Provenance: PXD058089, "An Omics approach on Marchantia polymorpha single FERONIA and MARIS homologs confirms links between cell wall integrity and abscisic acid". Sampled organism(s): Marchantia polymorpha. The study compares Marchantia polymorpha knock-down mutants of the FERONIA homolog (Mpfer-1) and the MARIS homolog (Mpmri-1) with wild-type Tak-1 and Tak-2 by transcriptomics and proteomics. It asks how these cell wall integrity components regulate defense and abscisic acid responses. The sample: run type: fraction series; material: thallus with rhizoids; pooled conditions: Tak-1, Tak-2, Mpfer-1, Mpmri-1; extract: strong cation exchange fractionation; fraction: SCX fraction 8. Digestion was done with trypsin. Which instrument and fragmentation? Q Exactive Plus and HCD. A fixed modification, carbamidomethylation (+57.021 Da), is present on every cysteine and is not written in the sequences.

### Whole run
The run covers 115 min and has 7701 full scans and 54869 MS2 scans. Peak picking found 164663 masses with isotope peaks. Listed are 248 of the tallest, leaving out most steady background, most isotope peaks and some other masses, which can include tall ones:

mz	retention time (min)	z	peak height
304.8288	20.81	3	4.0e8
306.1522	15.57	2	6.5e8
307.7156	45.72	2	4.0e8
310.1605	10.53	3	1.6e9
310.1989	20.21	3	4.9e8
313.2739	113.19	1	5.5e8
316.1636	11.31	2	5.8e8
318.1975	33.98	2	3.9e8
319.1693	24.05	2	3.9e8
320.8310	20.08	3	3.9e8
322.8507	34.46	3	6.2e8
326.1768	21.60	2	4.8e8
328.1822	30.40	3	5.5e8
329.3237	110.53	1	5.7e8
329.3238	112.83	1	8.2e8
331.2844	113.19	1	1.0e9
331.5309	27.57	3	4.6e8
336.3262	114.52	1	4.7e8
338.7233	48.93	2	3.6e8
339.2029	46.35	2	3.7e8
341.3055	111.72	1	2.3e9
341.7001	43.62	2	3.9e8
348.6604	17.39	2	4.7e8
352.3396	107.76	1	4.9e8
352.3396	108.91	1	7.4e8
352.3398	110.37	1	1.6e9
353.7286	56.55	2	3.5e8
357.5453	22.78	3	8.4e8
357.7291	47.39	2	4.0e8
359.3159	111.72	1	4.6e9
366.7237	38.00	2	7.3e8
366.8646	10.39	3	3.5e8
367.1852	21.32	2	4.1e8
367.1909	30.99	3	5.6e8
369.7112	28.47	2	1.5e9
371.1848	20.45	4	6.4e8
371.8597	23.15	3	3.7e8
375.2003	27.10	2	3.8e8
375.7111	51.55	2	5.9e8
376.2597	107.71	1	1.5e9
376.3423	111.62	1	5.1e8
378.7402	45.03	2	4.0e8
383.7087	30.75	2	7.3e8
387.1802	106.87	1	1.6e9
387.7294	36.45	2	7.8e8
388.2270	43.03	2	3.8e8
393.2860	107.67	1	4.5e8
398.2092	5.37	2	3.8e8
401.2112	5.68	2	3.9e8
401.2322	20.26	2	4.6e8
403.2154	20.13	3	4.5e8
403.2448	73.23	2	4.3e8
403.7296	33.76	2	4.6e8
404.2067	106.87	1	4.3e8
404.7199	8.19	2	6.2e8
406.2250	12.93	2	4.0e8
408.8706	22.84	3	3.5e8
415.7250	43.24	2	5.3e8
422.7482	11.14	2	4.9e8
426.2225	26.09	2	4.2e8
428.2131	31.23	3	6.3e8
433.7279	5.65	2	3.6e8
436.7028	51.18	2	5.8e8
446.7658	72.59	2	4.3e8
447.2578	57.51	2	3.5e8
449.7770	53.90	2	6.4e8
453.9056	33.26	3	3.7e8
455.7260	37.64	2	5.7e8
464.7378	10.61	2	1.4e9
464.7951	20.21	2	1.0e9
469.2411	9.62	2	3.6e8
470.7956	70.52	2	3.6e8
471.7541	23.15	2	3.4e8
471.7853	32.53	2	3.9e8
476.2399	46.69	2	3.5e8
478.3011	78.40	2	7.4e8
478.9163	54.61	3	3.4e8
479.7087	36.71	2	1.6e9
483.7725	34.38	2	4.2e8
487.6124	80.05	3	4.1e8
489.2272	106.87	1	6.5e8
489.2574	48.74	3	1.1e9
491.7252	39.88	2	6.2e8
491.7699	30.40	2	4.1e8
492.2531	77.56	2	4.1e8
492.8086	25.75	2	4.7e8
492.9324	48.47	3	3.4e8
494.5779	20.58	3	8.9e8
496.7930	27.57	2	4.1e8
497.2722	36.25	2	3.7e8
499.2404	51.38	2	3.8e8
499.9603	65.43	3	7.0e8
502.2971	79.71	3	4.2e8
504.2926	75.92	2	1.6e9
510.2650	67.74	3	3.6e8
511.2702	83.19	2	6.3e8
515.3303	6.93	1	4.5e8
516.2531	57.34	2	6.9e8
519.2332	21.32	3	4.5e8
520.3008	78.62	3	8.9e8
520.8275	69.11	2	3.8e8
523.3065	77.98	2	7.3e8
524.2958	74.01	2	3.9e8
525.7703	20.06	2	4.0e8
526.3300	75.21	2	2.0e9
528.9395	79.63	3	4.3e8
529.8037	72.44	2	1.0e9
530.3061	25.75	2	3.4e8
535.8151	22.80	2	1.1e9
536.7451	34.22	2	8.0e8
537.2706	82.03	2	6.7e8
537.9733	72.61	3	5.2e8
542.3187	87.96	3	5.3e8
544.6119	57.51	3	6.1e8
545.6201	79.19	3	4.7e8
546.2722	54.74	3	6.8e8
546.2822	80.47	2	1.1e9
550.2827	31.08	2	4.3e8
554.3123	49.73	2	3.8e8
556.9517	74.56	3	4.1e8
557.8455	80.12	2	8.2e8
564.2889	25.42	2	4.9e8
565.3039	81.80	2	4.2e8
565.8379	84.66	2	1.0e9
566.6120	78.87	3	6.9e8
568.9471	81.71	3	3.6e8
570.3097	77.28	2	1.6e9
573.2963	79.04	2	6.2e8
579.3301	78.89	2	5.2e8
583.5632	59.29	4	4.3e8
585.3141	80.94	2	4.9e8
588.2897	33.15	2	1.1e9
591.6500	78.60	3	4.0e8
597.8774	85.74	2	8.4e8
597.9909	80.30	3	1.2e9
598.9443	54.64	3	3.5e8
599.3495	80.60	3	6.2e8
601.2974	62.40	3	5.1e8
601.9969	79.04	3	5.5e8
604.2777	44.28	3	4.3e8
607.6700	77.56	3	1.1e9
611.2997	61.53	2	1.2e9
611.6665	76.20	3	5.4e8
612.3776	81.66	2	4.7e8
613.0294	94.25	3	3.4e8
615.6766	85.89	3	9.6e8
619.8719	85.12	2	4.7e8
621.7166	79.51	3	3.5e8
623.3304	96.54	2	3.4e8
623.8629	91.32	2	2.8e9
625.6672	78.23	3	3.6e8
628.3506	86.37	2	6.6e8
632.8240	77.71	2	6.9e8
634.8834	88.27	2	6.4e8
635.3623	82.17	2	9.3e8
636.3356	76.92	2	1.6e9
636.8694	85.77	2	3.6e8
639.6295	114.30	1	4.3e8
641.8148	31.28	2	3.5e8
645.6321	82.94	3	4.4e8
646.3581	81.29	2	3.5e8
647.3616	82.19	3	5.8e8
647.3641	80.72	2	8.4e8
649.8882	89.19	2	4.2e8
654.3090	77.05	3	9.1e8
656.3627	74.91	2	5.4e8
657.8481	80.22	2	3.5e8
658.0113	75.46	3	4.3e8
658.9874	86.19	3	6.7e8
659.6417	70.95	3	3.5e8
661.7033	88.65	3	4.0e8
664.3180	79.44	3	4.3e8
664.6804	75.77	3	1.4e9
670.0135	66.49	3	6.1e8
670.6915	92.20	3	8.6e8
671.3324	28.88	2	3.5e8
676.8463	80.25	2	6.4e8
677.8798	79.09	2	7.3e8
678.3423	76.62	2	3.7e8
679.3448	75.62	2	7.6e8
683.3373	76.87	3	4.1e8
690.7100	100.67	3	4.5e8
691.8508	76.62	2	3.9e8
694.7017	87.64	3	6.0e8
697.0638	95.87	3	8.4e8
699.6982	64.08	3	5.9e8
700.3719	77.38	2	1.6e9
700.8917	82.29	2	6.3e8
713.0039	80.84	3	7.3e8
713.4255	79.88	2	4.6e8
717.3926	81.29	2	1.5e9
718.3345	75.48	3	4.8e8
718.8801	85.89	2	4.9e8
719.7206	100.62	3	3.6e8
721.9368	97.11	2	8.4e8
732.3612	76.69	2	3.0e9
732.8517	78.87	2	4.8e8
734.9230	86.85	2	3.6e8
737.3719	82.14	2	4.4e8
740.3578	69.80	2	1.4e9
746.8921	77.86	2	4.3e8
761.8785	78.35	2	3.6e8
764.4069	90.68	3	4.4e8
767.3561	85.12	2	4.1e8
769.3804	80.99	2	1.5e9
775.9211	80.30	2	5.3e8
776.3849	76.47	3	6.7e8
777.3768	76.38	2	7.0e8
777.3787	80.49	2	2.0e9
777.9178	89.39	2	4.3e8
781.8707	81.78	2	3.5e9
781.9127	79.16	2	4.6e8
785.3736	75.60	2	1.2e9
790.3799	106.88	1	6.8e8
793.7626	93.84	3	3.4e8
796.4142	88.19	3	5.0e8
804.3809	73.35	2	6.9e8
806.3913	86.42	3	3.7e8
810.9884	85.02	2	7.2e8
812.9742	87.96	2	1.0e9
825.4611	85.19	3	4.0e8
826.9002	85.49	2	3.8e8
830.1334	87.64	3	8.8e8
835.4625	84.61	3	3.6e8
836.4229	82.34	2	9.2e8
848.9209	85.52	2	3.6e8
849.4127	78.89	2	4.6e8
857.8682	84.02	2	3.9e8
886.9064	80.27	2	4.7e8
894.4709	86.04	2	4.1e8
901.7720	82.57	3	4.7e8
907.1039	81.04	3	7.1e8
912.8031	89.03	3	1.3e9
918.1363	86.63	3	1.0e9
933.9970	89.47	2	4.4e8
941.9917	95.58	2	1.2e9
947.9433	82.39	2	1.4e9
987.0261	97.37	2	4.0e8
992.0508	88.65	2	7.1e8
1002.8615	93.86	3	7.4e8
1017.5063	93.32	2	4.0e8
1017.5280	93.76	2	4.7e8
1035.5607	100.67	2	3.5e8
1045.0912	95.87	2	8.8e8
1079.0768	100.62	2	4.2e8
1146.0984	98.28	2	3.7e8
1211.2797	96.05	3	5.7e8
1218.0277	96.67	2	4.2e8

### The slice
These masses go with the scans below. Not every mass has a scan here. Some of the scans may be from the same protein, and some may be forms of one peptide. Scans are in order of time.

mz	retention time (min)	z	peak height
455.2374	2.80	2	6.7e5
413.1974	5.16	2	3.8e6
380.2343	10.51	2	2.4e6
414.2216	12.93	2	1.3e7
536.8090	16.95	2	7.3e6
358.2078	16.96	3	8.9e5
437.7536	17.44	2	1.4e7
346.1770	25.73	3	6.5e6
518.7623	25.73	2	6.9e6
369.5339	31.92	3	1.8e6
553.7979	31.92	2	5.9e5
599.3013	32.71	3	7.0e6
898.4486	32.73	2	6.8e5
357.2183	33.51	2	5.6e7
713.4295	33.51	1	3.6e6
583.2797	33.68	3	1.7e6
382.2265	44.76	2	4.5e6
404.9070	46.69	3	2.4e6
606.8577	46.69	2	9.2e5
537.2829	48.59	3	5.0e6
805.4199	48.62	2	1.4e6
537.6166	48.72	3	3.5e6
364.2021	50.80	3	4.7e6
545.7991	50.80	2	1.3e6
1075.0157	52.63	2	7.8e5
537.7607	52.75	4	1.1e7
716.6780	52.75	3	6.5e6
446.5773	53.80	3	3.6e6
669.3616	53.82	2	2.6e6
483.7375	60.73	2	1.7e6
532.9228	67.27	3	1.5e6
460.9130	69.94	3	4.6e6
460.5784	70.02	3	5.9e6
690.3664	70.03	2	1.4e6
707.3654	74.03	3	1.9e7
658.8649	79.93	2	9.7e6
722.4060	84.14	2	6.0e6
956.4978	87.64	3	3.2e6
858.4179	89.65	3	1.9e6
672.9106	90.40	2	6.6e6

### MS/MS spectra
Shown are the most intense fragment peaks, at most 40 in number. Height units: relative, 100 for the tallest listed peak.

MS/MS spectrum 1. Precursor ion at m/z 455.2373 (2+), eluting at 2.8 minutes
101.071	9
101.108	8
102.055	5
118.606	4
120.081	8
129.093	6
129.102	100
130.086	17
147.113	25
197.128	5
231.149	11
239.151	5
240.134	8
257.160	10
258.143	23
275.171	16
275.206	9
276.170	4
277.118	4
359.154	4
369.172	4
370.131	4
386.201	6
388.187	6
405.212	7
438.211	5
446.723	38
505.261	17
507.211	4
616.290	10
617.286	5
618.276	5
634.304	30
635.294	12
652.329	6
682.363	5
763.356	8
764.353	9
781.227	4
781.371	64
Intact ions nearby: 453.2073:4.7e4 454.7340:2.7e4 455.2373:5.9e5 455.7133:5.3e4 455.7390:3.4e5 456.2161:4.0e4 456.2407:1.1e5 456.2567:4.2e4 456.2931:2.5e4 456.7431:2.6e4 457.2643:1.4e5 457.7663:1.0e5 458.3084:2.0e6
Rank 1: KFETEQK (confident)
Interpreted peaks: 147.113: y1; 275.171: y2; 505.261: y4; 634.304: y5; 781.371: y6; 276.170: b2; 405.212: b3; 763.356: b6; 129.102: y1-H2O; 130.086: y1-NH3; 257.160: y2-H2O; 258.143: y2-NH3; 386.201: y3-H2O; 616.290: y5-H2O; 388.187: b3-NH3; 617.286: b5-H2O; 618.276: b5-NH3; 101.108: a1; 446.723: precursor-NH3++; 277.118: internal FE; 359.154: internal TEQ; 507.211: internal FETE; 101.071: immonium Q; 102.055: immonium E; 120.081: immonium F

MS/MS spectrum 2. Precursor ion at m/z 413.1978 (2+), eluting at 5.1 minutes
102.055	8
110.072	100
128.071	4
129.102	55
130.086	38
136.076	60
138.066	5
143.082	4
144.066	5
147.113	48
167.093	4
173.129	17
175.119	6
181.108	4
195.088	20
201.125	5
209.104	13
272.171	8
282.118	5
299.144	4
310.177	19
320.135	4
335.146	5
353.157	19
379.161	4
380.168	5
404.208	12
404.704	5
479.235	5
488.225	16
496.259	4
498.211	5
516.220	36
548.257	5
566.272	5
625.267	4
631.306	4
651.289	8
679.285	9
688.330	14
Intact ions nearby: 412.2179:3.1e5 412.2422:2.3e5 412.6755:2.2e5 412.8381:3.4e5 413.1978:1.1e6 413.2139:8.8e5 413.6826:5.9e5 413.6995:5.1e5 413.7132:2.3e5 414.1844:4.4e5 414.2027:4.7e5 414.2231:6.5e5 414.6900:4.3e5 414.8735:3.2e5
Rank 1: HGSAYYK (confident)
Interpreted peaks: 147.113: y1; 310.177: y2; 631.306: y5; 688.330: y6; 195.088: b2; 282.118: b3; 353.157: b4; 516.220: b5; 679.285: b6; 129.102: y1-H2O; 130.086: y1-NH3; 335.146: b4-H2O; 498.211: b5-H2O; 167.093: a2; 488.225: a5; 651.289: a6; 379.161: internal GSAY; 110.072: immonium H; 136.076: immonium Y

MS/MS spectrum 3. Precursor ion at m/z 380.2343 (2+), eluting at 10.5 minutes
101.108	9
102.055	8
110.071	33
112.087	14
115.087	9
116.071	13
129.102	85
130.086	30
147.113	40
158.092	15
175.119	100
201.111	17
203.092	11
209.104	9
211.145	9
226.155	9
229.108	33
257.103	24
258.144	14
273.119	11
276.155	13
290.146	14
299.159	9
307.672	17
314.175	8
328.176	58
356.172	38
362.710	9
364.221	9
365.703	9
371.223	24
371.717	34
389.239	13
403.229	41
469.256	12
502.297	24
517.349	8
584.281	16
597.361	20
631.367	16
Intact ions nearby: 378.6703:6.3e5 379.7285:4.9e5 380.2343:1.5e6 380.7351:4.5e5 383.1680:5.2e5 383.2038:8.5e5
Rank 1: no confident match

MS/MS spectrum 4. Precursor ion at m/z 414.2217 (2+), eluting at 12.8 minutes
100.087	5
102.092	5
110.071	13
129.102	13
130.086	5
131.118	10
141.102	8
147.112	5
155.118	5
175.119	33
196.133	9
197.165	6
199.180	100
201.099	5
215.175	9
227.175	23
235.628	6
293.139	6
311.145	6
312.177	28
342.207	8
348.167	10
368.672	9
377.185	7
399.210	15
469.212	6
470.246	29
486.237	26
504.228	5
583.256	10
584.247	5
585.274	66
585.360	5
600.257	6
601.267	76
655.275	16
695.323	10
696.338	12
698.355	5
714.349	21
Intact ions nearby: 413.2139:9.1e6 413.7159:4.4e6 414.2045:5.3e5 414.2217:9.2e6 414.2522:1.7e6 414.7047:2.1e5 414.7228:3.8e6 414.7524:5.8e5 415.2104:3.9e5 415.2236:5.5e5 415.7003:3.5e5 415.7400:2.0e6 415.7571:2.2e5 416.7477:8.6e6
Rank 1: LISHDSR (tentative)
Interpreted peaks: 175.119: y1; 601.267: y5; 714.349: y6; 227.175: b2; 583.256: y5-H2O; 584.247: y5-NH3; 696.338: y6-H2O; 199.180: a2; 110.071: immonium H

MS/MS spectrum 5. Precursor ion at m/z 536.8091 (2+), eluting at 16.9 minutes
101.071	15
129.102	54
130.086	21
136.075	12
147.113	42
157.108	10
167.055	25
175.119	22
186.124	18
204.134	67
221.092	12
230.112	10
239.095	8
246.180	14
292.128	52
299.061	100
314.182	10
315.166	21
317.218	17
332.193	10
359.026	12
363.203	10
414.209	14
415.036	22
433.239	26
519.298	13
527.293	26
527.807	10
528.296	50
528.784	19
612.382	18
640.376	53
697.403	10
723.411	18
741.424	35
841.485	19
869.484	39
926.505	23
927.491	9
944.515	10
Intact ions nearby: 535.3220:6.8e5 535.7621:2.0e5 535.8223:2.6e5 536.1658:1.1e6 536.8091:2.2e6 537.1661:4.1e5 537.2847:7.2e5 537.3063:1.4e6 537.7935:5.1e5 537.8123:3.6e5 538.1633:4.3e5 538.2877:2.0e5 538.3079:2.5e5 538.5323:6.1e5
Rank 1: RQELITQGK (confident)
Interpreted peaks: 147.113: y1; 204.134: y2; 332.193: y3; 433.239: y4; 414.209: b3; 527.293: b4; 640.376: b5; 741.424: b6; 869.484: b7; 926.505: b8; 129.102: y1-H2O; 130.086: y1-NH3; 186.124: y2-H2O; 314.182: y3-H2O; 315.166: y3-NH3; 723.411: b6-H2O; 612.382: a5; 841.485: a7; 527.807: precursor-H2O++; 528.296: precursor-NH3++; 230.112: internal TQ; 101.071: immonium Q

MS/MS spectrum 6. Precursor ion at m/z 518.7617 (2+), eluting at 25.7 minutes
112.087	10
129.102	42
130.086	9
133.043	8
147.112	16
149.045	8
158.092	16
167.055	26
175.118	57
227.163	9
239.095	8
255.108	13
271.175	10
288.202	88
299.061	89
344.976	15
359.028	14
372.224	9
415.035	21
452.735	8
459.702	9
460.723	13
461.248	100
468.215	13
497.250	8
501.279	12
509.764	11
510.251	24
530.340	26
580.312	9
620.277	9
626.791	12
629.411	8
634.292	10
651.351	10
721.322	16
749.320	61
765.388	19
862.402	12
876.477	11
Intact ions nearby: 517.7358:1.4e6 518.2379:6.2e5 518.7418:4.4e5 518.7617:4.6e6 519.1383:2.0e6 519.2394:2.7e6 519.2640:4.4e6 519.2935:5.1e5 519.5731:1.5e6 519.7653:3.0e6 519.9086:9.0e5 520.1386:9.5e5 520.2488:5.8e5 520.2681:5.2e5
Rank 1: DRNAYELR (confident)
Interpreted peaks: 175.118: y1; 288.202: y2; 580.312: y4; 651.351: y5; 765.388: y6; 461.248: y7++; 620.277: b5; 749.320: b6; 862.402: b7; 158.092: y1-NH3; 271.175: y2-NH3; 452.735: y7-NH3++; 255.108: b2-NH3; 721.322: a6; 510.251: precursor-NH3++; 112.087: immonium R-NH3

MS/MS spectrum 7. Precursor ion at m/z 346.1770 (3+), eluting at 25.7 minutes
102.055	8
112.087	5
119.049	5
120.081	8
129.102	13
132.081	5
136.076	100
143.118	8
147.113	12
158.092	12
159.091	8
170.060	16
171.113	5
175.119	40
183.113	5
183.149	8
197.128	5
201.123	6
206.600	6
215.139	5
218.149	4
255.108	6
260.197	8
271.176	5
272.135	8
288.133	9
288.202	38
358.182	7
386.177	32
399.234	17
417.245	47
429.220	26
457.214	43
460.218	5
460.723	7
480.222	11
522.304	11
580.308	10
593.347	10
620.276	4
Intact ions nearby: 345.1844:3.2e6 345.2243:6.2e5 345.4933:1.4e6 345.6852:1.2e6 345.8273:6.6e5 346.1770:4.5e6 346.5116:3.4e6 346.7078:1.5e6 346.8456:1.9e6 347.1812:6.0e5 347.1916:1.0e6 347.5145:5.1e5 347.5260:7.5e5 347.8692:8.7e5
Same neutral mass as scan 6, in a different charge state and at about the same time. Recurring here: scan 6's b5, y1, y2 and y4.
Rank 1: DRNAYELR (confident)
Interpreted peaks: 175.119: y1; 288.202: y2; 417.245: y3; 580.308: y4; 272.135: b2; 386.177: b3; 457.214: b4; 620.276: b5; 158.092: y1-NH3; 271.176: y2-NH3; 399.234: y3-H2O; 255.108: b2-NH3; 358.182: a3; 429.220: a4; 102.055: immonium E; 112.087: immonium R-NH3; 136.076: immonium Y

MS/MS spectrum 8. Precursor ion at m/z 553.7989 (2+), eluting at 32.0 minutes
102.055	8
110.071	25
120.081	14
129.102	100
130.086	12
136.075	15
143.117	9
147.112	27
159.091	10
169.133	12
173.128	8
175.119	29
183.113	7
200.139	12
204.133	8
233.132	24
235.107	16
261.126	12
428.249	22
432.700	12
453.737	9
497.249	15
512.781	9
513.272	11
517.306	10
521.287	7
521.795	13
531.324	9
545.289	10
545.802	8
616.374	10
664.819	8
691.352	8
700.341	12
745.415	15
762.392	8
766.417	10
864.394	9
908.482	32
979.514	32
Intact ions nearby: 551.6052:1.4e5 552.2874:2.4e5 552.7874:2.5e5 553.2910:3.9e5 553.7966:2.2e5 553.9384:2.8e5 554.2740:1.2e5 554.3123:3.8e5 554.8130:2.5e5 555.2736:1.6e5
Rank 1: LSM[+15.9949]EVDKLR (fairly confident)
Interpreted peaks: 175.119: y1; 531.324: y4; 453.737: y7++; 497.249: y8++; 183.113: b2-H2O; 173.128: a2; 521.795: precursor-CH4SO++; 545.289: precursor-NH3++; 102.055: immonium E

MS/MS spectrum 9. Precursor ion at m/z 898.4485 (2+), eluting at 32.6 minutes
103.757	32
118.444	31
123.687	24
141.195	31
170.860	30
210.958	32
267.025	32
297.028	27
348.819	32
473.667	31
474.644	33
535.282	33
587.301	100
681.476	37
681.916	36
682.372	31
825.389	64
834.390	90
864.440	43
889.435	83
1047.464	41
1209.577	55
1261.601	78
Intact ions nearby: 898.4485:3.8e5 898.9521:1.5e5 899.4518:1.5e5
Rank 1: KAATYTIDCGKPVEDK (fairly confident)
Interpreted peaks: 587.301: y5; 1047.464: y9; 1261.601: y11; 834.390: y15++; 535.282: b5; 864.440: b8; 1209.577: b11; 825.389: b15++; 889.435: precursor-H2O++

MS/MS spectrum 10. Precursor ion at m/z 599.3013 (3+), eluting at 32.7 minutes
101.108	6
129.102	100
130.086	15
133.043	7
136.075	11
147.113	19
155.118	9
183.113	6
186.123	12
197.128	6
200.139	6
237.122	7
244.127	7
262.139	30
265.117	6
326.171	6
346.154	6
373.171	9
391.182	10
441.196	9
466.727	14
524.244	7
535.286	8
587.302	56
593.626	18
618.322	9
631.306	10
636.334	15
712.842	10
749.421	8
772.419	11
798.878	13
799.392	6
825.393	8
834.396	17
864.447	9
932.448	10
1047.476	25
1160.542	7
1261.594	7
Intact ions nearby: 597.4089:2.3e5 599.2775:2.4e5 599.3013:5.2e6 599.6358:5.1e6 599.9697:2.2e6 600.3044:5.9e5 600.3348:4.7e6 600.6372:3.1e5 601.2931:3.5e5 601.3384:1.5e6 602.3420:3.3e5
The same neutral mass as scan 9, in a different charge state and at about the same time. Recurring here: scan 9's b5, b8, b15++, y5, y9 and y15++.
Rank 1: KAATYTIDCGKPVEDK (confident)
Interpreted peaks: 147.113: y1; 262.139: y2; 391.182: y3; 587.302: y5; 772.419: y7; 932.448: y8; 466.727: y8++; 1047.476: y9; 524.244: y9++; 631.306: y11++; 712.842: y12++; 798.878: y14++; 834.396: y15++; 200.139: b2; 535.286: b5; 636.334: b6; 749.421: b7; 864.447: b8; 825.393: b15++; 129.102: y1-H2O; 130.086: y1-NH3; 244.127: y2-H2O; 373.171: y3-H2O; 183.113: b2-NH3; 618.322: b6-H2O; 101.108: a1; 593.626: precursor-NH3+++; 186.123: internal GK; 197.128: internal PV; 237.122: internal TY-CO; 265.117: internal TY; 326.171: internal PVE; 346.154: internal CGK; 441.196: internal PVED; 133.043: immonium C(cam); 136.075: immonium Y

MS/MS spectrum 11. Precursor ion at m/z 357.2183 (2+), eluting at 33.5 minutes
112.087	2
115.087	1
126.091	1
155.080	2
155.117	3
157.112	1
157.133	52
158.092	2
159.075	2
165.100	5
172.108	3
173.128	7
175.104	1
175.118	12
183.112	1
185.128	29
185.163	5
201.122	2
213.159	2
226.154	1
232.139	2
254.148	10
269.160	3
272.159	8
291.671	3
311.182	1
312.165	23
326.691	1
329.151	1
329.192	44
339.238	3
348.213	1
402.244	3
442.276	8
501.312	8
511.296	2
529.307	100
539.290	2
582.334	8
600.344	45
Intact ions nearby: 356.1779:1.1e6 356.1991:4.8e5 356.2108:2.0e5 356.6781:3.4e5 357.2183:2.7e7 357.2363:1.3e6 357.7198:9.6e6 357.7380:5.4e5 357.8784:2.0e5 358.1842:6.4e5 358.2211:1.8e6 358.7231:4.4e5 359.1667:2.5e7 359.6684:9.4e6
Rank 1: LASLPGR (confident)
Interpreted peaks: 175.118: y1; 232.139: y2; 329.192: y3; 442.276: y4; 529.307: y5; 600.344: y6; 185.128: b2; 272.159: b3; 158.092: y1-NH3; 311.182: y3-H2O; 312.165: y3-NH3; 511.296: y5-H2O; 582.334: y6-H2O; 291.671: y6-H2O++; 254.148: b3-H2O; 157.133: a2; 348.213: precursor-H2O++; 155.080: internal PG; 159.075: internal AS; 173.128: internal SL-CO; 183.112: internal SL-H2O; 201.122: internal SL; 112.087: immonium R-NH3

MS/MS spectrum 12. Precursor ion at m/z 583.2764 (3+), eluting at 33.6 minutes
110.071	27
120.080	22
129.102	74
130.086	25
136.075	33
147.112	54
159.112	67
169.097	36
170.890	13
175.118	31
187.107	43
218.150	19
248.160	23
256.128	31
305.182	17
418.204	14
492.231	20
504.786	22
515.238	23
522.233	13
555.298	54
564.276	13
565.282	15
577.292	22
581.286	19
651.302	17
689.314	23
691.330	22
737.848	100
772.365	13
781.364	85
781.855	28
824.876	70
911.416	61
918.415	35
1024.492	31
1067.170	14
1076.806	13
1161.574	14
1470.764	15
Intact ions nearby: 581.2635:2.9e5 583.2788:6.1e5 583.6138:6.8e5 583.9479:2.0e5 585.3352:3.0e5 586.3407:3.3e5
Rank 1: VSSPSEHLGYNSNASAK (fairly confident)
Interpreted peaks: 147.112: y1; 218.150: y2; 305.182: y3; 577.292: y6; 691.330: y7; 911.416: y9; 1024.492: y10; 1161.574: y11; 581.286: y11++; 689.314: y13++; 737.848: y14++; 492.231: y14+++; 781.364: y15++; 824.876: y16++; 187.107: b2; 129.102: y1-H2O; 130.086: y1-NH3; 772.365: y15-H2O++; 169.097: b2-H2O; 256.128: b3-H2O; 159.112: a2; 564.276: internal PSEHL; 110.071: immonium H; 136.075: immonium Y

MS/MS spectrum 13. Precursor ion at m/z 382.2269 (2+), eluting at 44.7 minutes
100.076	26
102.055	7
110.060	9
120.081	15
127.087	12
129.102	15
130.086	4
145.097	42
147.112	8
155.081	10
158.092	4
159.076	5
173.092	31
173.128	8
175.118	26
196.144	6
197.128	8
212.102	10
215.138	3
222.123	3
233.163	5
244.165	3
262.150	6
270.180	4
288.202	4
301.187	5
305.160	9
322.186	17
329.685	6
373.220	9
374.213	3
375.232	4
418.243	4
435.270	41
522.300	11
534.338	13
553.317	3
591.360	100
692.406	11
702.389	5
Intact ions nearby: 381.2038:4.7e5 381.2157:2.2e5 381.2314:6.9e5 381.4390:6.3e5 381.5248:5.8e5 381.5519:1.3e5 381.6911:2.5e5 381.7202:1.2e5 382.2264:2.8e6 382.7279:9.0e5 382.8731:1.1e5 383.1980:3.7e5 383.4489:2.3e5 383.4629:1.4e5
Rank 1: ATGVLFR (confident)
Interpreted peaks: 175.118: y1; 322.186: y2; 435.270: y3; 534.338: y4; 591.360: y5; 692.406: y6; 173.092: b2; 158.092: y1-NH3; 305.160: y2-NH3; 418.243: y3-NH3; 155.081: b2-H2O; 212.102: b3-H2O; 145.097: a2; 373.220: precursor-H2O++; 159.076: internal TG; 270.180: internal GVL; 120.081: immonium F

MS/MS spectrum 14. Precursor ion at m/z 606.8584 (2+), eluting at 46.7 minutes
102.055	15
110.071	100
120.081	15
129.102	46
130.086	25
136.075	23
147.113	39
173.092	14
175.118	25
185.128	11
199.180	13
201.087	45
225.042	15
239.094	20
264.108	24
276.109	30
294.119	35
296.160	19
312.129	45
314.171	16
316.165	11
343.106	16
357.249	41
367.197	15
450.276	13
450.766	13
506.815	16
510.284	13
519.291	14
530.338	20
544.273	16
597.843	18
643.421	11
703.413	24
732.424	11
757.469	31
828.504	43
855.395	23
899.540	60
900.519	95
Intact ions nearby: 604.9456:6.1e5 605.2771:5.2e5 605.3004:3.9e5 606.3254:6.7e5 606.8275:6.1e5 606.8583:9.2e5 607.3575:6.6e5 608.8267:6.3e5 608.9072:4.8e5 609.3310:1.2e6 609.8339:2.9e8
Rank 1: EAIAANIINRK (confident)
Interpreted peaks: 147.113: y1; 530.338: y4; 643.421: y5; 757.469: y6; 828.504: y7; 899.540: y8; 450.276: y8++; 506.815: y9++; 201.087: b2; 314.171: b3; 129.102: y1-H2O; 130.086: y1-NH3; 296.160: b3-H2O; 367.197: b4-H2O; 102.055: a1; 173.092: a2

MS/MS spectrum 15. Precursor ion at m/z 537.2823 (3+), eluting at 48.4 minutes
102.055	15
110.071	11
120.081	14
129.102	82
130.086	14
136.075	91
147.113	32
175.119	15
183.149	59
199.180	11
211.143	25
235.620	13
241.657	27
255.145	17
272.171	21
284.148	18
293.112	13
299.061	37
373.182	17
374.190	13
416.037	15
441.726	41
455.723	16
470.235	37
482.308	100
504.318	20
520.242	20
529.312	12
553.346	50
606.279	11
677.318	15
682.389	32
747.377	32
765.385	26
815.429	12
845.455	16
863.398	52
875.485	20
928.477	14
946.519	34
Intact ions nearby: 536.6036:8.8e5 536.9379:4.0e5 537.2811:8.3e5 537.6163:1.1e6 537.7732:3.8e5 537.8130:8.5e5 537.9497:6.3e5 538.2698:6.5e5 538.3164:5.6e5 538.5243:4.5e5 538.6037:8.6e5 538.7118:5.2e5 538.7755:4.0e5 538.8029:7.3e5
Rank 1: SREPPPTYEAPLPR (confident)
Interpreted peaks: 175.119: y1; 272.171: y2; 482.308: y4; 241.657: y4++; 553.346: y5; 682.389: y6; 845.455: y7; 373.182: b3; 470.235: b4; 235.620: b4++; 284.148: b5++; 765.385: b7; 255.145: y2-NH3; 747.377: b7-H2O; 374.190: b7-H2O++; 455.723: b8-H2O++; 520.242: b9-H2O++; 183.149: internal PL-CO; 211.143: internal PL; 293.112: internal YE; 102.055: immonium E; 136.075: immonium Y

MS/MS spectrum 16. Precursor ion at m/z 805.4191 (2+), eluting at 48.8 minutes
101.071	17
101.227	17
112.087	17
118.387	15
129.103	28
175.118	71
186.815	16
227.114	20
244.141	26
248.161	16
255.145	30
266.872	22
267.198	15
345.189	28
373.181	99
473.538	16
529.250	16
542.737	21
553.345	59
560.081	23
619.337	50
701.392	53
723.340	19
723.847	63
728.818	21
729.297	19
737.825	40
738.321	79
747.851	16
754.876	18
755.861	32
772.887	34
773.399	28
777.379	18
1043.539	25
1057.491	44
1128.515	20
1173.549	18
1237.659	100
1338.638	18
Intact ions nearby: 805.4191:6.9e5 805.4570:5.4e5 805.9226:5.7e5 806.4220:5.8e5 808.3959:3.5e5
The same neutral mass as scan 15, in a different charge state and at about the same time. Shared peaks include that scan's b3, y1 and y5.
Rank 1: SREPPPTYEAPLPR (fairly confident)
Interpreted peaks: 175.118: y1; 553.345: y5; 1043.539: y9; 1237.659: y11; 619.337: y11++; 244.141: b2; 373.181: b3; 1057.491: b9; 529.250: b9++; 1128.515: b10; 255.145: y2-NH3; 227.114: b2-NH3; 345.189: a3; 112.087: immonium R-NH3

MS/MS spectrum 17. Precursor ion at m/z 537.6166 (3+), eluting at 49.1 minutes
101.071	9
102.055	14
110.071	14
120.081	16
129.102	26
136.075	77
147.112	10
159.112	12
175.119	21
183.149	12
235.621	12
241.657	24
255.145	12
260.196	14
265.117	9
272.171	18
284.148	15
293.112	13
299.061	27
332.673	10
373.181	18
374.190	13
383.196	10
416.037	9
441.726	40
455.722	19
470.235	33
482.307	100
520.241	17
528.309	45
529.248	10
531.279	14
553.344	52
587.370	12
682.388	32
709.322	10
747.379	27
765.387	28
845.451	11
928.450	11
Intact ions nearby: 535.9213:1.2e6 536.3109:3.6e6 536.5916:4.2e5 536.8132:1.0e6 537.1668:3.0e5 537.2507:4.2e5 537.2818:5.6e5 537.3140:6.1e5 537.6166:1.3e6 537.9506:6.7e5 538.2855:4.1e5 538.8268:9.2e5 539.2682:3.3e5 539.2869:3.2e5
Rank 1: SREPPPTYEAPLPR via the M+1 peak (confident)
Interpreted peaks: 175.119: y1; 272.171: y2; 482.307: y4; 241.657: y4++; 553.344: y5; 682.388: y6; 845.451: y7; 373.181: b3; 470.235: b4; 235.621: b4++; 284.148: b5++; 332.673: b6++; 765.387: b7; 383.196: b7++; 928.450: b8; 529.248: b9++; 255.145: y2-NH3; 747.379: b7-H2O; 374.190: b7-H2O++; 455.722: b8-H2O++; 520.241: b9-H2O++; 531.279: precursor-H2O+++; 265.117: internal TY; 293.112: internal YE; 102.055: immonium E; 136.075: immonium Y

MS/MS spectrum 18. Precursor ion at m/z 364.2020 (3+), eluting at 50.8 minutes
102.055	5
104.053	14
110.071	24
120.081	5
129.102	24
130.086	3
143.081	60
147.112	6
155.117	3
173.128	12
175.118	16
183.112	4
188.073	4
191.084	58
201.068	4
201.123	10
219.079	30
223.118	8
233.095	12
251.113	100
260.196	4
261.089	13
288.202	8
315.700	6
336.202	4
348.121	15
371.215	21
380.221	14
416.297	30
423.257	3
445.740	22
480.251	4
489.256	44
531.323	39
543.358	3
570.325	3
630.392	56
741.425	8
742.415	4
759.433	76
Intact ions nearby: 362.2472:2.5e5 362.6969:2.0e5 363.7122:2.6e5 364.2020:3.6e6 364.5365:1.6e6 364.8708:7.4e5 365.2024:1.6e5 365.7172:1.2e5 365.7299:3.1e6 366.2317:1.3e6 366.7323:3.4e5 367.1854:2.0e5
Against scan 8, the neutral mass is about 16.00 Da lighter. Shared peaks include that scan's y1 and y4. Moved by the same mass, divided by the ion's charge: scan 8's y7++ to 445.740, y8++ to 489.256.
Rank 1: LSMEVDKLR (confident)
Interpreted peaks: 175.118: y1; 288.202: y2; 416.297: y3; 531.323: y4; 630.392: y5; 315.700: y5++; 759.433: y6; 380.221: y6++; 445.740: y7++; 489.256: y8++; 201.123: b2; 741.425: y6-H2O; 371.215: y6-H2O++; 480.251: y8-H2O++; 183.112: b2-H2O; 173.128: a2; 191.084: internal SM-CO; 201.068: internal SM-H2O; 219.079: internal SM; 233.095: internal ME-CO; 261.089: internal ME; 348.121: internal SME; 102.055: immonium E; 104.053: immonium M

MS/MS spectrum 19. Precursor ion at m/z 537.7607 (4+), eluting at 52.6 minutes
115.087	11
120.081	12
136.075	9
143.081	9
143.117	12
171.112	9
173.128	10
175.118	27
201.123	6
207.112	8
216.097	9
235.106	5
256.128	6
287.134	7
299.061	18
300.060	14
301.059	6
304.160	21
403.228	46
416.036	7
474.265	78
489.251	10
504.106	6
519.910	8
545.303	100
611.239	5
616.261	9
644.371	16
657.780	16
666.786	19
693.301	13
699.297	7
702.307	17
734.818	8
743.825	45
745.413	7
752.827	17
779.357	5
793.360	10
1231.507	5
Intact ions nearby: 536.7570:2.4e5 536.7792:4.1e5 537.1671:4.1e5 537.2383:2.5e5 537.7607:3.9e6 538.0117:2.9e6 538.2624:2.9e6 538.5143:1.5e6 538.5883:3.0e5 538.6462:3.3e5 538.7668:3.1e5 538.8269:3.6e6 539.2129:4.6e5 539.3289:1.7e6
Rank 1: SQEHEKESFETATVAAVER (confident)
Interpreted peaks: 175.118: y1; 304.160: y2; 403.228: y3; 474.265: y4; 545.303: y5; 644.371: y6; 745.413: y7; 216.097: b2; 611.239: b5; 1231.507: b10; 616.261: b10++; 666.786: b11++; 702.307: b12++; 752.827: b13++; 287.134: y2-NH3; 657.780: b11-H2O++; 693.301: b12-H2O++; 743.825: b13-H2O++; 793.360: b14-H2O++; 115.087: internal AA-CO; 143.081: internal AA; 143.117: internal VA-CO; 171.112: internal VA; 173.128: internal TV-CO; 201.123: internal TV; 207.112: internal SF-CO; 235.106: internal SF; 120.081: immonium F

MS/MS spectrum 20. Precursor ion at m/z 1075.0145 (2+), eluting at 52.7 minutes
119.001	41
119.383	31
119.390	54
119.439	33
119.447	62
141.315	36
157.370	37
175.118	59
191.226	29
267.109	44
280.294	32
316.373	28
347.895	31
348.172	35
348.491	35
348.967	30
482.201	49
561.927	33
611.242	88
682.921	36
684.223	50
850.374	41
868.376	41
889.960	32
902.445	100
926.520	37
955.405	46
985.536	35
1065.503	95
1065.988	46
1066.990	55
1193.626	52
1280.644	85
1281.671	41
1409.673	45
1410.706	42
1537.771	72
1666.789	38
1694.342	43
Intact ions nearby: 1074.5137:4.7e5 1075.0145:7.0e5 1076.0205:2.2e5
Rank 1: SQEHEKESFETATVAAVER via the M+1 peak (fairly confident)
Interpreted peaks: 175.118: y1; 1193.626: y11; 1280.644: y12; 1409.673: y13; 1537.771: y14; 902.445: y16++; 482.201: b4; 611.242: b5; 868.376: b7; 955.405: b8; 850.374: b7-H2O; 1065.503: precursor-H2O++; 1065.988: precursor-NH3++; 267.109: internal EH

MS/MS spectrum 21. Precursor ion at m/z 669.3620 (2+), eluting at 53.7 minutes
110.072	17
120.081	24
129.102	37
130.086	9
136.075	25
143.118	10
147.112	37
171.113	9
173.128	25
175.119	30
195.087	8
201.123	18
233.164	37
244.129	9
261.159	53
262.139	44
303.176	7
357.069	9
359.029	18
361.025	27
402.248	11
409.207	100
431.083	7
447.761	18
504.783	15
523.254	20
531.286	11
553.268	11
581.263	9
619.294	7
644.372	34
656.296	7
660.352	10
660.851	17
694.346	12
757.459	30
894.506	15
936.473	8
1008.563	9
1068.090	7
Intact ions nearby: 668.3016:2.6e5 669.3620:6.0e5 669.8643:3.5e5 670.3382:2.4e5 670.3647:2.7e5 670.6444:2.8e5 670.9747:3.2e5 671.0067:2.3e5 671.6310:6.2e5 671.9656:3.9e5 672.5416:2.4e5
Rank 1: SLENHILEVQR (confident)
Interpreted peaks: 175.119: y1; 303.176: y2; 402.248: y3; 531.286: y4; 644.372: y5; 757.459: y6; 894.506: y7; 447.761: y7++; 1008.563: y8; 504.783: y8++; 201.123: b2; 581.263: b5; 694.346: b6; 936.473: b8; 173.128: a2; 553.268: a5; 660.352: precursor-H2O++; 660.851: precursor-NH3++; 110.072: immonium H

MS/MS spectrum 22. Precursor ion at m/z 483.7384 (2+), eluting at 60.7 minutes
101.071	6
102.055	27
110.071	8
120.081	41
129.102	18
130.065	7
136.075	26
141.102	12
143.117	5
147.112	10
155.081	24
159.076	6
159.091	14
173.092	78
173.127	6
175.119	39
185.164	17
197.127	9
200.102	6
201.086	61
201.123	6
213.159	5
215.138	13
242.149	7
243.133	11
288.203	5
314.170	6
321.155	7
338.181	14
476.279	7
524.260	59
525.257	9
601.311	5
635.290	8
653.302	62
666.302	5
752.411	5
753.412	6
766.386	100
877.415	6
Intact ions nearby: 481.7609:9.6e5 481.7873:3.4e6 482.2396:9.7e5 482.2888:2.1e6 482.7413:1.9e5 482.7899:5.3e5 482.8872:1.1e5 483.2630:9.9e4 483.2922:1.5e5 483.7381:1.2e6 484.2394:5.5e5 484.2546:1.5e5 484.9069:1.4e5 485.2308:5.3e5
Rank 1: AELEWYR (confident)
Interpreted peaks: 175.119: y1; 338.181: y2; 524.260: y3; 653.302: y4; 766.386: y5; 201.086: b2; 314.170: b3; 321.155: y2-NH3; 635.290: y4-H2O; 877.415: y6-H2O; 173.092: a2; 215.138: internal EL-CO; 243.133: internal EL; 102.055: immonium E; 136.075: immonium Y; 159.091: immonium W

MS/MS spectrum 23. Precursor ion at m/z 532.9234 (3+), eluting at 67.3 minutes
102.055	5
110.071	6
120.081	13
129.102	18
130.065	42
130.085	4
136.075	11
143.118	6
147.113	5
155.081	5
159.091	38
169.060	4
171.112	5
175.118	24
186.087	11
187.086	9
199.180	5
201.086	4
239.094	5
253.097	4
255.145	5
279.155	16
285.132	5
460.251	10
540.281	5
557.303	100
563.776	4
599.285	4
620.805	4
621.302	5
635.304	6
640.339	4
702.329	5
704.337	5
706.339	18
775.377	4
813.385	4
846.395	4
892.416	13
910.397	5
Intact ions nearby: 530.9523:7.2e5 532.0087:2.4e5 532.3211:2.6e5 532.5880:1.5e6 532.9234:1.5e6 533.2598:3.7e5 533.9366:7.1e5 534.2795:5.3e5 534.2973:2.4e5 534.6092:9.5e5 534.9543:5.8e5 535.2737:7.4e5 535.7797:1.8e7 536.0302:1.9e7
Rank 1: KYDVEAWM[+15.9949]PGLDR via the M+1 peak (confident)
Interpreted peaks: 175.118: y1; 460.251: y4; 557.303: y5; 279.155: y5++; 704.337: y6; 635.304: b5; 706.339: b6; 892.416: b7; 540.281: y5-NH3; 640.339: y6-CH4SO; 143.118: internal GL-CO; 155.081: internal PG; 171.112: internal GL; 201.086: internal EA; 102.055: immonium E; 136.075: immonium Y; 159.091: immonium W

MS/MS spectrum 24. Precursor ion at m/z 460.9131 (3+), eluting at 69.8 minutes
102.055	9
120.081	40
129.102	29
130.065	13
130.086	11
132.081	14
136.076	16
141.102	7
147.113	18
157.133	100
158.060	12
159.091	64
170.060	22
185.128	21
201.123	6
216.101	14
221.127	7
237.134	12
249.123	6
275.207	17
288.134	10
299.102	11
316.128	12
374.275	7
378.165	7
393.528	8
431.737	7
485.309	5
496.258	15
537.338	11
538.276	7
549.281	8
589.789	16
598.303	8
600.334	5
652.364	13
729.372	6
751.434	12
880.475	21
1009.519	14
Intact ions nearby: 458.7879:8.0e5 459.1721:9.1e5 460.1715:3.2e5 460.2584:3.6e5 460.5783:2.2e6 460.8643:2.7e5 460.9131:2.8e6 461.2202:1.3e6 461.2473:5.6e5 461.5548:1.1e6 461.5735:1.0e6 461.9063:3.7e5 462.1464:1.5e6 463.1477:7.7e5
Rank 1: ALWEEVDYVKK via the M+1 peak (confident)
Interpreted peaks: 147.113: y1; 275.207: y2; 374.275: y3; 537.338: y4; 652.364: y5; 751.434: y6; 880.475: y7; 1009.519: y8; 598.303: y9++; 185.128: b2; 129.102: y1-H2O; 130.086: y1-NH3; 431.737: y7-H2O++; 496.258: y8-H2O++; 589.789: y9-NH3++; 157.133: a2; 288.134: internal WE-CO; 316.128: internal WE; 378.165: internal VDY; 102.055: immonium E; 136.076: immonium Y; 159.091: immonium W

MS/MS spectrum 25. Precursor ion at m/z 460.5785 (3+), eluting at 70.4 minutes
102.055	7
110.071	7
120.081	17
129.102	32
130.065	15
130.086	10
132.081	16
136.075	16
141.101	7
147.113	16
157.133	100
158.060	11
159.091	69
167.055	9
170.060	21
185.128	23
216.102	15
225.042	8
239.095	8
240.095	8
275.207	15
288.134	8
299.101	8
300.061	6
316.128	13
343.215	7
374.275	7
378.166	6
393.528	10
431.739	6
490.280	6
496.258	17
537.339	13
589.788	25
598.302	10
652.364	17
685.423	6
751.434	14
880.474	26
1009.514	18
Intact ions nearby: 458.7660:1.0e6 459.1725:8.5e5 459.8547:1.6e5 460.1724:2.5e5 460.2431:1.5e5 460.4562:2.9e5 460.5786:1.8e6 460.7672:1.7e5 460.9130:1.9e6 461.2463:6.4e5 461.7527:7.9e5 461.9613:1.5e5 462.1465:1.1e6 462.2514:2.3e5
Rank 1: ALWEEVDYVKK (confident)
Interpreted peaks: 147.113: y1; 275.207: y2; 374.275: y3; 537.339: y4; 652.364: y5; 751.434: y6; 880.474: y7; 1009.514: y8; 598.302: y9++; 185.128: b2; 129.102: y1-H2O; 130.086: y1-NH3; 431.739: y7-H2O++; 496.258: y8-H2O++; 589.788: y9-NH3++; 157.133: a2; 343.215: a3; 288.134: internal WE-CO; 316.128: internal WE; 378.166: internal VDY; 102.055: immonium E; 136.075: immonium Y; 159.091: immonium W

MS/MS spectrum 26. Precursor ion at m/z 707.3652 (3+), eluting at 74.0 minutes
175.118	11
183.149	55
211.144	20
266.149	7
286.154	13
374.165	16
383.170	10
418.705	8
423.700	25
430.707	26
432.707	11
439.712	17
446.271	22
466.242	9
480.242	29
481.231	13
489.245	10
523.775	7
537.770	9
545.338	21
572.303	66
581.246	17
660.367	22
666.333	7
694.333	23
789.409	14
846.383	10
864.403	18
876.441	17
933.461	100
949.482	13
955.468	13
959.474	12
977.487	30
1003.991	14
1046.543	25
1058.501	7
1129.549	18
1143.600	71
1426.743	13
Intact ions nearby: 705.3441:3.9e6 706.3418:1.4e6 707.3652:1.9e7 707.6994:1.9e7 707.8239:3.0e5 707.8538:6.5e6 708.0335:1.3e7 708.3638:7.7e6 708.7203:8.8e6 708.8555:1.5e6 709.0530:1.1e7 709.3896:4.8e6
Rank 1: IPNMTHPSVPIGSEDVATVR (confident)
Interpreted peaks: 175.118: y1; 446.271: y4; 545.338: y5; 660.367: y6; 789.409: y7; 876.441: y8; 933.461: y9; 1046.543: y10; 523.775: y10++; 1143.600: y11; 572.303: y11++; 1426.743: y14; 955.468: y18++; 1003.991: y19++; 211.144: b2; 694.333: b6; 439.712: b8++; 977.487: b9; 489.245: b9++; 537.770: b10++; 666.333: b13++; 430.707: b8-H2O++; 959.474: b9-H2O; 480.242: b9-H2O++; 183.149: a2; 581.246: internal PNMTH

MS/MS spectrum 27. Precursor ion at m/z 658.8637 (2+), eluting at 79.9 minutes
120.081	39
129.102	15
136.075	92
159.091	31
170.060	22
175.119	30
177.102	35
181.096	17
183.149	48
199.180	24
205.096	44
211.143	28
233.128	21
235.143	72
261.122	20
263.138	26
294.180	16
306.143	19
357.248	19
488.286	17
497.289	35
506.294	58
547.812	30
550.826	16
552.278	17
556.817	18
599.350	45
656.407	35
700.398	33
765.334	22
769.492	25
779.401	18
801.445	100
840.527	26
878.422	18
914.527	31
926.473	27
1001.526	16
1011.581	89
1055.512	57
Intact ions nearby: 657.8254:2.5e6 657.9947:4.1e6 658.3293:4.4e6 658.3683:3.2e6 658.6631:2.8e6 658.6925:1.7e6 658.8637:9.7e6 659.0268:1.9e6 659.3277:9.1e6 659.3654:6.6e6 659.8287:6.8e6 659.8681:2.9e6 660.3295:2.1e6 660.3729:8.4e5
Rank 1: GFTPLTTPDLVR (confident)
Interpreted peaks: 175.119: y1; 599.350: y5; 700.398: y6; 801.445: y7; 914.527: y8; 1011.581: y9; 506.294: y9++; 556.817: y10++; 205.096: b2; 306.143: b3; 497.289: y9-H2O++; 547.812: y10-H2O++; 177.102: a2; 183.149: internal PL-CO; 211.143: internal PL; 120.081: immonium F

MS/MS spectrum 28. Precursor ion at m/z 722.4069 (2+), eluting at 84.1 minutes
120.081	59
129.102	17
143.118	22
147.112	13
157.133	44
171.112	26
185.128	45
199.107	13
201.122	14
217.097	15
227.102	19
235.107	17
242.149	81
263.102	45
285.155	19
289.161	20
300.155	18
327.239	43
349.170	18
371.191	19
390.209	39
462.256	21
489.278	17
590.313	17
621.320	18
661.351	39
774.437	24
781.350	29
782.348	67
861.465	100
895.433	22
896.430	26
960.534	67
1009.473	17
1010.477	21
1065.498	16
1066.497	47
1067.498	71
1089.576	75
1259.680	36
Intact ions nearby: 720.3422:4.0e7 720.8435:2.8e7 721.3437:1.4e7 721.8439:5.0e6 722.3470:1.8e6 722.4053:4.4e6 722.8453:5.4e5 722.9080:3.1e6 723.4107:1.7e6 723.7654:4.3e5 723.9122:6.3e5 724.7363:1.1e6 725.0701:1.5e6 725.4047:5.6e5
Rank 1: LAGLEVSLAQLSDK (confident)
Interpreted peaks: 147.112: y1; 349.170: y3; 462.256: y4; 590.313: y5; 661.351: y6; 774.437: y7; 861.465: y8; 960.534: y9; 1089.576: y10; 1259.680: y12; 185.128: b2; 242.149: b3; 129.102: y1-H2O; 157.133: a2; 143.118: internal GL-CO; 171.112: internal GL; 201.122: internal SL; 300.155: internal GLE; 371.191: internal AGLE

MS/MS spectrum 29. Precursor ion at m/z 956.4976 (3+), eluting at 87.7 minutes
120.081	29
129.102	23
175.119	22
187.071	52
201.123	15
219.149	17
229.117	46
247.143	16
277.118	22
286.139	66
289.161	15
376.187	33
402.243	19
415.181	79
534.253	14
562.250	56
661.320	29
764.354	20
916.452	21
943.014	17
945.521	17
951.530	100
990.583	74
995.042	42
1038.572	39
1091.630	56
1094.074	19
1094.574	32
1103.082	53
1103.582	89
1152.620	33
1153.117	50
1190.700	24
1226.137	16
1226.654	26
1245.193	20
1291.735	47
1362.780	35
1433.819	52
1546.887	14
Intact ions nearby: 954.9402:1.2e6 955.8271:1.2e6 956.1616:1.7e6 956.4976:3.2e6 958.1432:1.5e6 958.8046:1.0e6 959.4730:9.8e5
Rank 1: DAVEFVESSPNGSIAATVTPQHLLLNR via the M+2 peak (confident)
Interpreted peaks: 175.119: y1; 289.161: y2; 402.243: y3; 990.583: y8; 1091.630: y9; 1190.700: y10; 1291.735: y11; 1362.780: y12; 1433.819: y13; 1546.887: y14; 951.530: y18++; 995.042: y19++; 1038.572: y20++; 1103.082: y21++; 1152.620: y22++; 187.071: b2; 286.139: b3; 415.181: b4; 562.250: b5; 661.320: b6; 943.014: y18-NH3++; 1094.074: y21-H2O++; 1094.574: y21-NH3++; 534.253: a5; 201.123: internal SI; 219.149: internal FV-CO; 229.117: internal VE; 247.143: internal FV; 277.118: internal EF; 376.187: internal VEF; 120.081: immonium F; 1103.582: y21++ isotope; 1153.117: y22++ isotope

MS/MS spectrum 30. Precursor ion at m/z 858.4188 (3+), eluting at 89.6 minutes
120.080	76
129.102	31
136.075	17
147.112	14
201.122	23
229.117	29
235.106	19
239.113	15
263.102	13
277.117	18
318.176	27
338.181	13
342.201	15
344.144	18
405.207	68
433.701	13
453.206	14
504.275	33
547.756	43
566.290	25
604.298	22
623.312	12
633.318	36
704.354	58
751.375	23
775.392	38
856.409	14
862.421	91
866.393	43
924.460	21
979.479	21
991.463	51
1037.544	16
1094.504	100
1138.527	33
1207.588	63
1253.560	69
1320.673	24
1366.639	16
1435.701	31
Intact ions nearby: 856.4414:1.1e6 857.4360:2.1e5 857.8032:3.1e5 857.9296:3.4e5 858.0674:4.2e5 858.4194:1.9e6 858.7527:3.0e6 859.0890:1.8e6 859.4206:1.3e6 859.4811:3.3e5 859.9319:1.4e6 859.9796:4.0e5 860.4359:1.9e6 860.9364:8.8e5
Rank 1: THVDLGQDLDLLDFESAAEVSGNK (confident)
Interpreted peaks: 147.112: y1; 318.176: y3; 405.207: y4; 504.275: y5; 633.318: y6; 704.354: y7; 775.392: y8; 862.421: y9; 991.463: y10; 1138.527: y11; 1253.560: y12; 1366.639: y13; 239.113: b2; 338.181: b3; 453.206: b4; 566.290: b5; 623.312: b6; 751.375: b7; 866.393: b8; 433.701: b8++; 979.479: b9; 1094.504: b10; 547.756: b10++; 1207.588: b11; 604.298: b11++; 1320.673: b12; 1435.701: b13; 856.409: b15++; 129.102: y1-H2O; 201.122: internal DL-CO; 229.117: internal DL; 235.106: internal DF-CO; 263.102: internal DF; 277.117: internal FE; 342.201: internal LDL; 344.144: internal DLD; 120.080: immonium F

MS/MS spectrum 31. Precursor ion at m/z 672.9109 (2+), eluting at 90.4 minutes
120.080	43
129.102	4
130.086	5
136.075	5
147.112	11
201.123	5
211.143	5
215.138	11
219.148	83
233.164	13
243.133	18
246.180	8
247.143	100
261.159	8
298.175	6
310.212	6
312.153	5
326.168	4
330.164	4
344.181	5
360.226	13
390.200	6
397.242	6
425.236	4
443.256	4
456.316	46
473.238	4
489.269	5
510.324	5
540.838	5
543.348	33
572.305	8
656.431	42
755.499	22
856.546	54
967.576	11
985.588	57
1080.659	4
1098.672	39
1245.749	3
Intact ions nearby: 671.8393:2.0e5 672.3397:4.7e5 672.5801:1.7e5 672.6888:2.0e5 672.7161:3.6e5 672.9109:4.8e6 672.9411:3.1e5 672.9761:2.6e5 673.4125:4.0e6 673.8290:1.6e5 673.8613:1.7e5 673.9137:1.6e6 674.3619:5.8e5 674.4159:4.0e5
Rank 1: VFIETVLSPLVK (confident)
Interpreted peaks: 147.112: y1; 246.180: y2; 456.316: y4; 543.348: y5; 656.431: y6; 755.499: y7; 856.546: y8; 985.588: y9; 1098.672: y10; 1245.749: y11; 247.143: b2; 360.226: b3; 489.269: b4; 129.102: y1-H2O; 130.086: y1-NH3; 967.576: y9-H2O; 1080.659: y10-H2O; 540.838: y10-H2O++; 572.305: b5-H2O; 219.148: a2; 201.123: internal TV; 211.143: internal PL; 215.138: internal IE-CO; 233.164: internal FI-CO; 243.133: internal IE; 261.159: internal FI; 298.175: internal LSP; 310.212: internal PLV; 312.153: internal ETV-H2O; 326.168: internal IET-H2O; 330.164: internal ETV; 344.181: internal IET; 390.200: internal FIE; 397.242: internal VLSP; 120.080: immonium F

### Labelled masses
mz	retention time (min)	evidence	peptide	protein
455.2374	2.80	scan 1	KFETEQK	GRIP domain-containing protein (A0A176WEH2)
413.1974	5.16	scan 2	HGSAYYK	Uncharacterized protein (A0A176WDW9)
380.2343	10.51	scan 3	unlabelled	-
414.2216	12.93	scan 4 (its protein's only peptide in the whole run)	LISHDSR (only a guess)	DUF668 domain-containing protein (A0AAF6ATX9), if the peptide is right (rests on one peptide)
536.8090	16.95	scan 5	RQELITQGK	serine--tRNA ligase (A0A176VWY7)
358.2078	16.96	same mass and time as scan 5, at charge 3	RQELITQGK	serine--tRNA ligase (A0A176VWY7)
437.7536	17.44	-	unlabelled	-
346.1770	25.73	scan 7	DRNAYELR	Large ribosomal subunit protein eL22 (A0A176VGD8)
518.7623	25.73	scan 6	DRNAYELR	Large ribosomal subunit protein eL22 (A0A176VGD8)
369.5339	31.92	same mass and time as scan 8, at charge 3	LSM[+15.9949]EVDKLR	serine--tRNA ligase (A0A176VWY7)
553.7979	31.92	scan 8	LSM[+15.9949]EVDKLR	serine--tRNA ligase (A0A176VWY7)
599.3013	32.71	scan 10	KAATYTIDCGKPVEDK	Large ribosomal subunit protein eL22 (A0A176VGD8)
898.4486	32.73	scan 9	KAATYTIDCGKPVEDK	Large ribosomal subunit protein eL22 (A0A176VGD8)
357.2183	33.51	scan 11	LASLPGR	Uncharacterized protein (A0A176WDW9)
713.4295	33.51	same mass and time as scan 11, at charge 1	LASLPGR	Uncharacterized protein (A0A176WDW9)
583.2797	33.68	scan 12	VSSPSEHLGYNSNASAK	GRIP domain-containing protein (A0A176WEH2)
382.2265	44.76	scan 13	ATGVLFR	Uncharacterized protein (A0A176VD22)
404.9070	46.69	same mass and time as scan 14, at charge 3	EAIAANIINRK	serine--tRNA ligase (A0A176VWY7)
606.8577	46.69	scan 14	EAIAANIINRK	serine--tRNA ligase (A0A176VWY7)
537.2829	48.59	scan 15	SREPPPTYEAPLPR	UBA domain-containing protein (A0AAF6BHQ9)
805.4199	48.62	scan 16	SREPPPTYEAPLPR	UBA domain-containing protein (A0AAF6BHQ9)
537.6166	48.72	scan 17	SREPPPTYEAPLPR via the M+1 peak	UBA domain-containing protein (A0AAF6BHQ9)
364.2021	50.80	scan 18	LSMEVDKLR	serine--tRNA ligase (A0A176VWY7)
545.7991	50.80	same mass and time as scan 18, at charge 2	LSMEVDKLR	serine--tRNA ligase (A0A176VWY7)
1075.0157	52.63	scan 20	SQEHEKESFETATVAAVER via the M+1 peak	UBA domain-containing protein (A0AAF6BHQ9)
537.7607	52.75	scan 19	SQEHEKESFETATVAAVER	UBA domain-containing protein (A0AAF6BHQ9)
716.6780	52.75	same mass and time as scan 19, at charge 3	SQEHEKESFETATVAAVER	UBA domain-containing protein (A0AAF6BHQ9)
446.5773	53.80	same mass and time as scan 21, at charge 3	SLENHILEVQR	UBA domain-containing protein (A0AAF6BHQ9)
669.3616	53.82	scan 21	SLENHILEVQR	UBA domain-containing protein (A0AAF6BHQ9)
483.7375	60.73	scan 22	AELEWYR	GRIP domain-containing protein (A0A176WEH2)
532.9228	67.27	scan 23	KYDVEAWM[+15.9949]PGLDR via the M+1 peak	serine--tRNA ligase (A0A176VWY7)
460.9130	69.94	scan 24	ALWEEVDYVKK via the M+1 peak	Uncharacterized protein (A0A176WDW9)
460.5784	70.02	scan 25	ALWEEVDYVKK	Uncharacterized protein (A0A176WDW9)
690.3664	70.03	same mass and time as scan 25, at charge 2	ALWEEVDYVKK	Uncharacterized protein (A0A176WDW9)
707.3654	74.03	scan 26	IPNMTHPSVPIGSEDVATVR	serine--tRNA ligase (A0A176VWY7)
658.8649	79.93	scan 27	GFTPLTTPDLVR	serine--tRNA ligase (A0A176VWY7)
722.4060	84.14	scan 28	LAGLEVSLAQLSDK	serine--tRNA ligase (A0A176VWY7)
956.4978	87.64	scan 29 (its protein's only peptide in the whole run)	DAVEFVESSPNGSIAATVTPQHLLLNR via the M+2 peak	Dihydroorotase, mitochondrial (A0AAF6AR06) (rests on one peptide)
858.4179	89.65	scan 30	THVDLGQDLDLLDFESAAEVSGNK	serine--tRNA ligase (A0A176VWY7)
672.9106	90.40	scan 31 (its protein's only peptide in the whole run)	VFIETVLSPLVK	Dihydroorotase, mitochondrial (A0AAF6AR06) (rests on one peptide)

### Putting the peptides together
- Scans 1, 12 and 22: 3 peptides of GRIP domain-containing protein (AXG93_2018s1580, A0A176WEH2). These scans cover residues 62-68, 610-616 and 779-795 of its 885 residues.
- Scans 2, 11, 24 and 25: 3 peptides of Uncharacterized protein (AXG93_857s1010, A0A176WDW9). These scans cover residues 22-28, 59-65 and 68-78 of its 148 residues.
- Scans 5, 8, 14, 18, 23, 26, 27, 28 and 30: 8 peptides of serine--tRNA ligase (AXG93_4620s1380, A0A176VWY7). These scans cover residues 143-153, 171-179, 198-206, 212-225, 233-252, 267-290, 317-328 and 462-474 of its 567 residues.
- Scans 6, 7, 9 and 10: 2 peptides of Large ribosomal subunit protein eL22 (AXG93_1520s1030, A0A176VGD8). These scans cover residues 19-34 and 109-116 of its 129 residues.
- Scans 15, 16, 17, 19, 20 and 21: 3 peptides of UBA domain-containing protein (Mp_5g12800, A0AAF6BHQ9). These scans cover residues 109-141 and 195-205 of its 635 residues.
- Scans 29 and 31: 2 peptides of Dihydroorotase, mitochondrial (Mp_1g16890, A0AAF6AR06). These scans cover residues 209-220 and 236-262 of its 405 residues.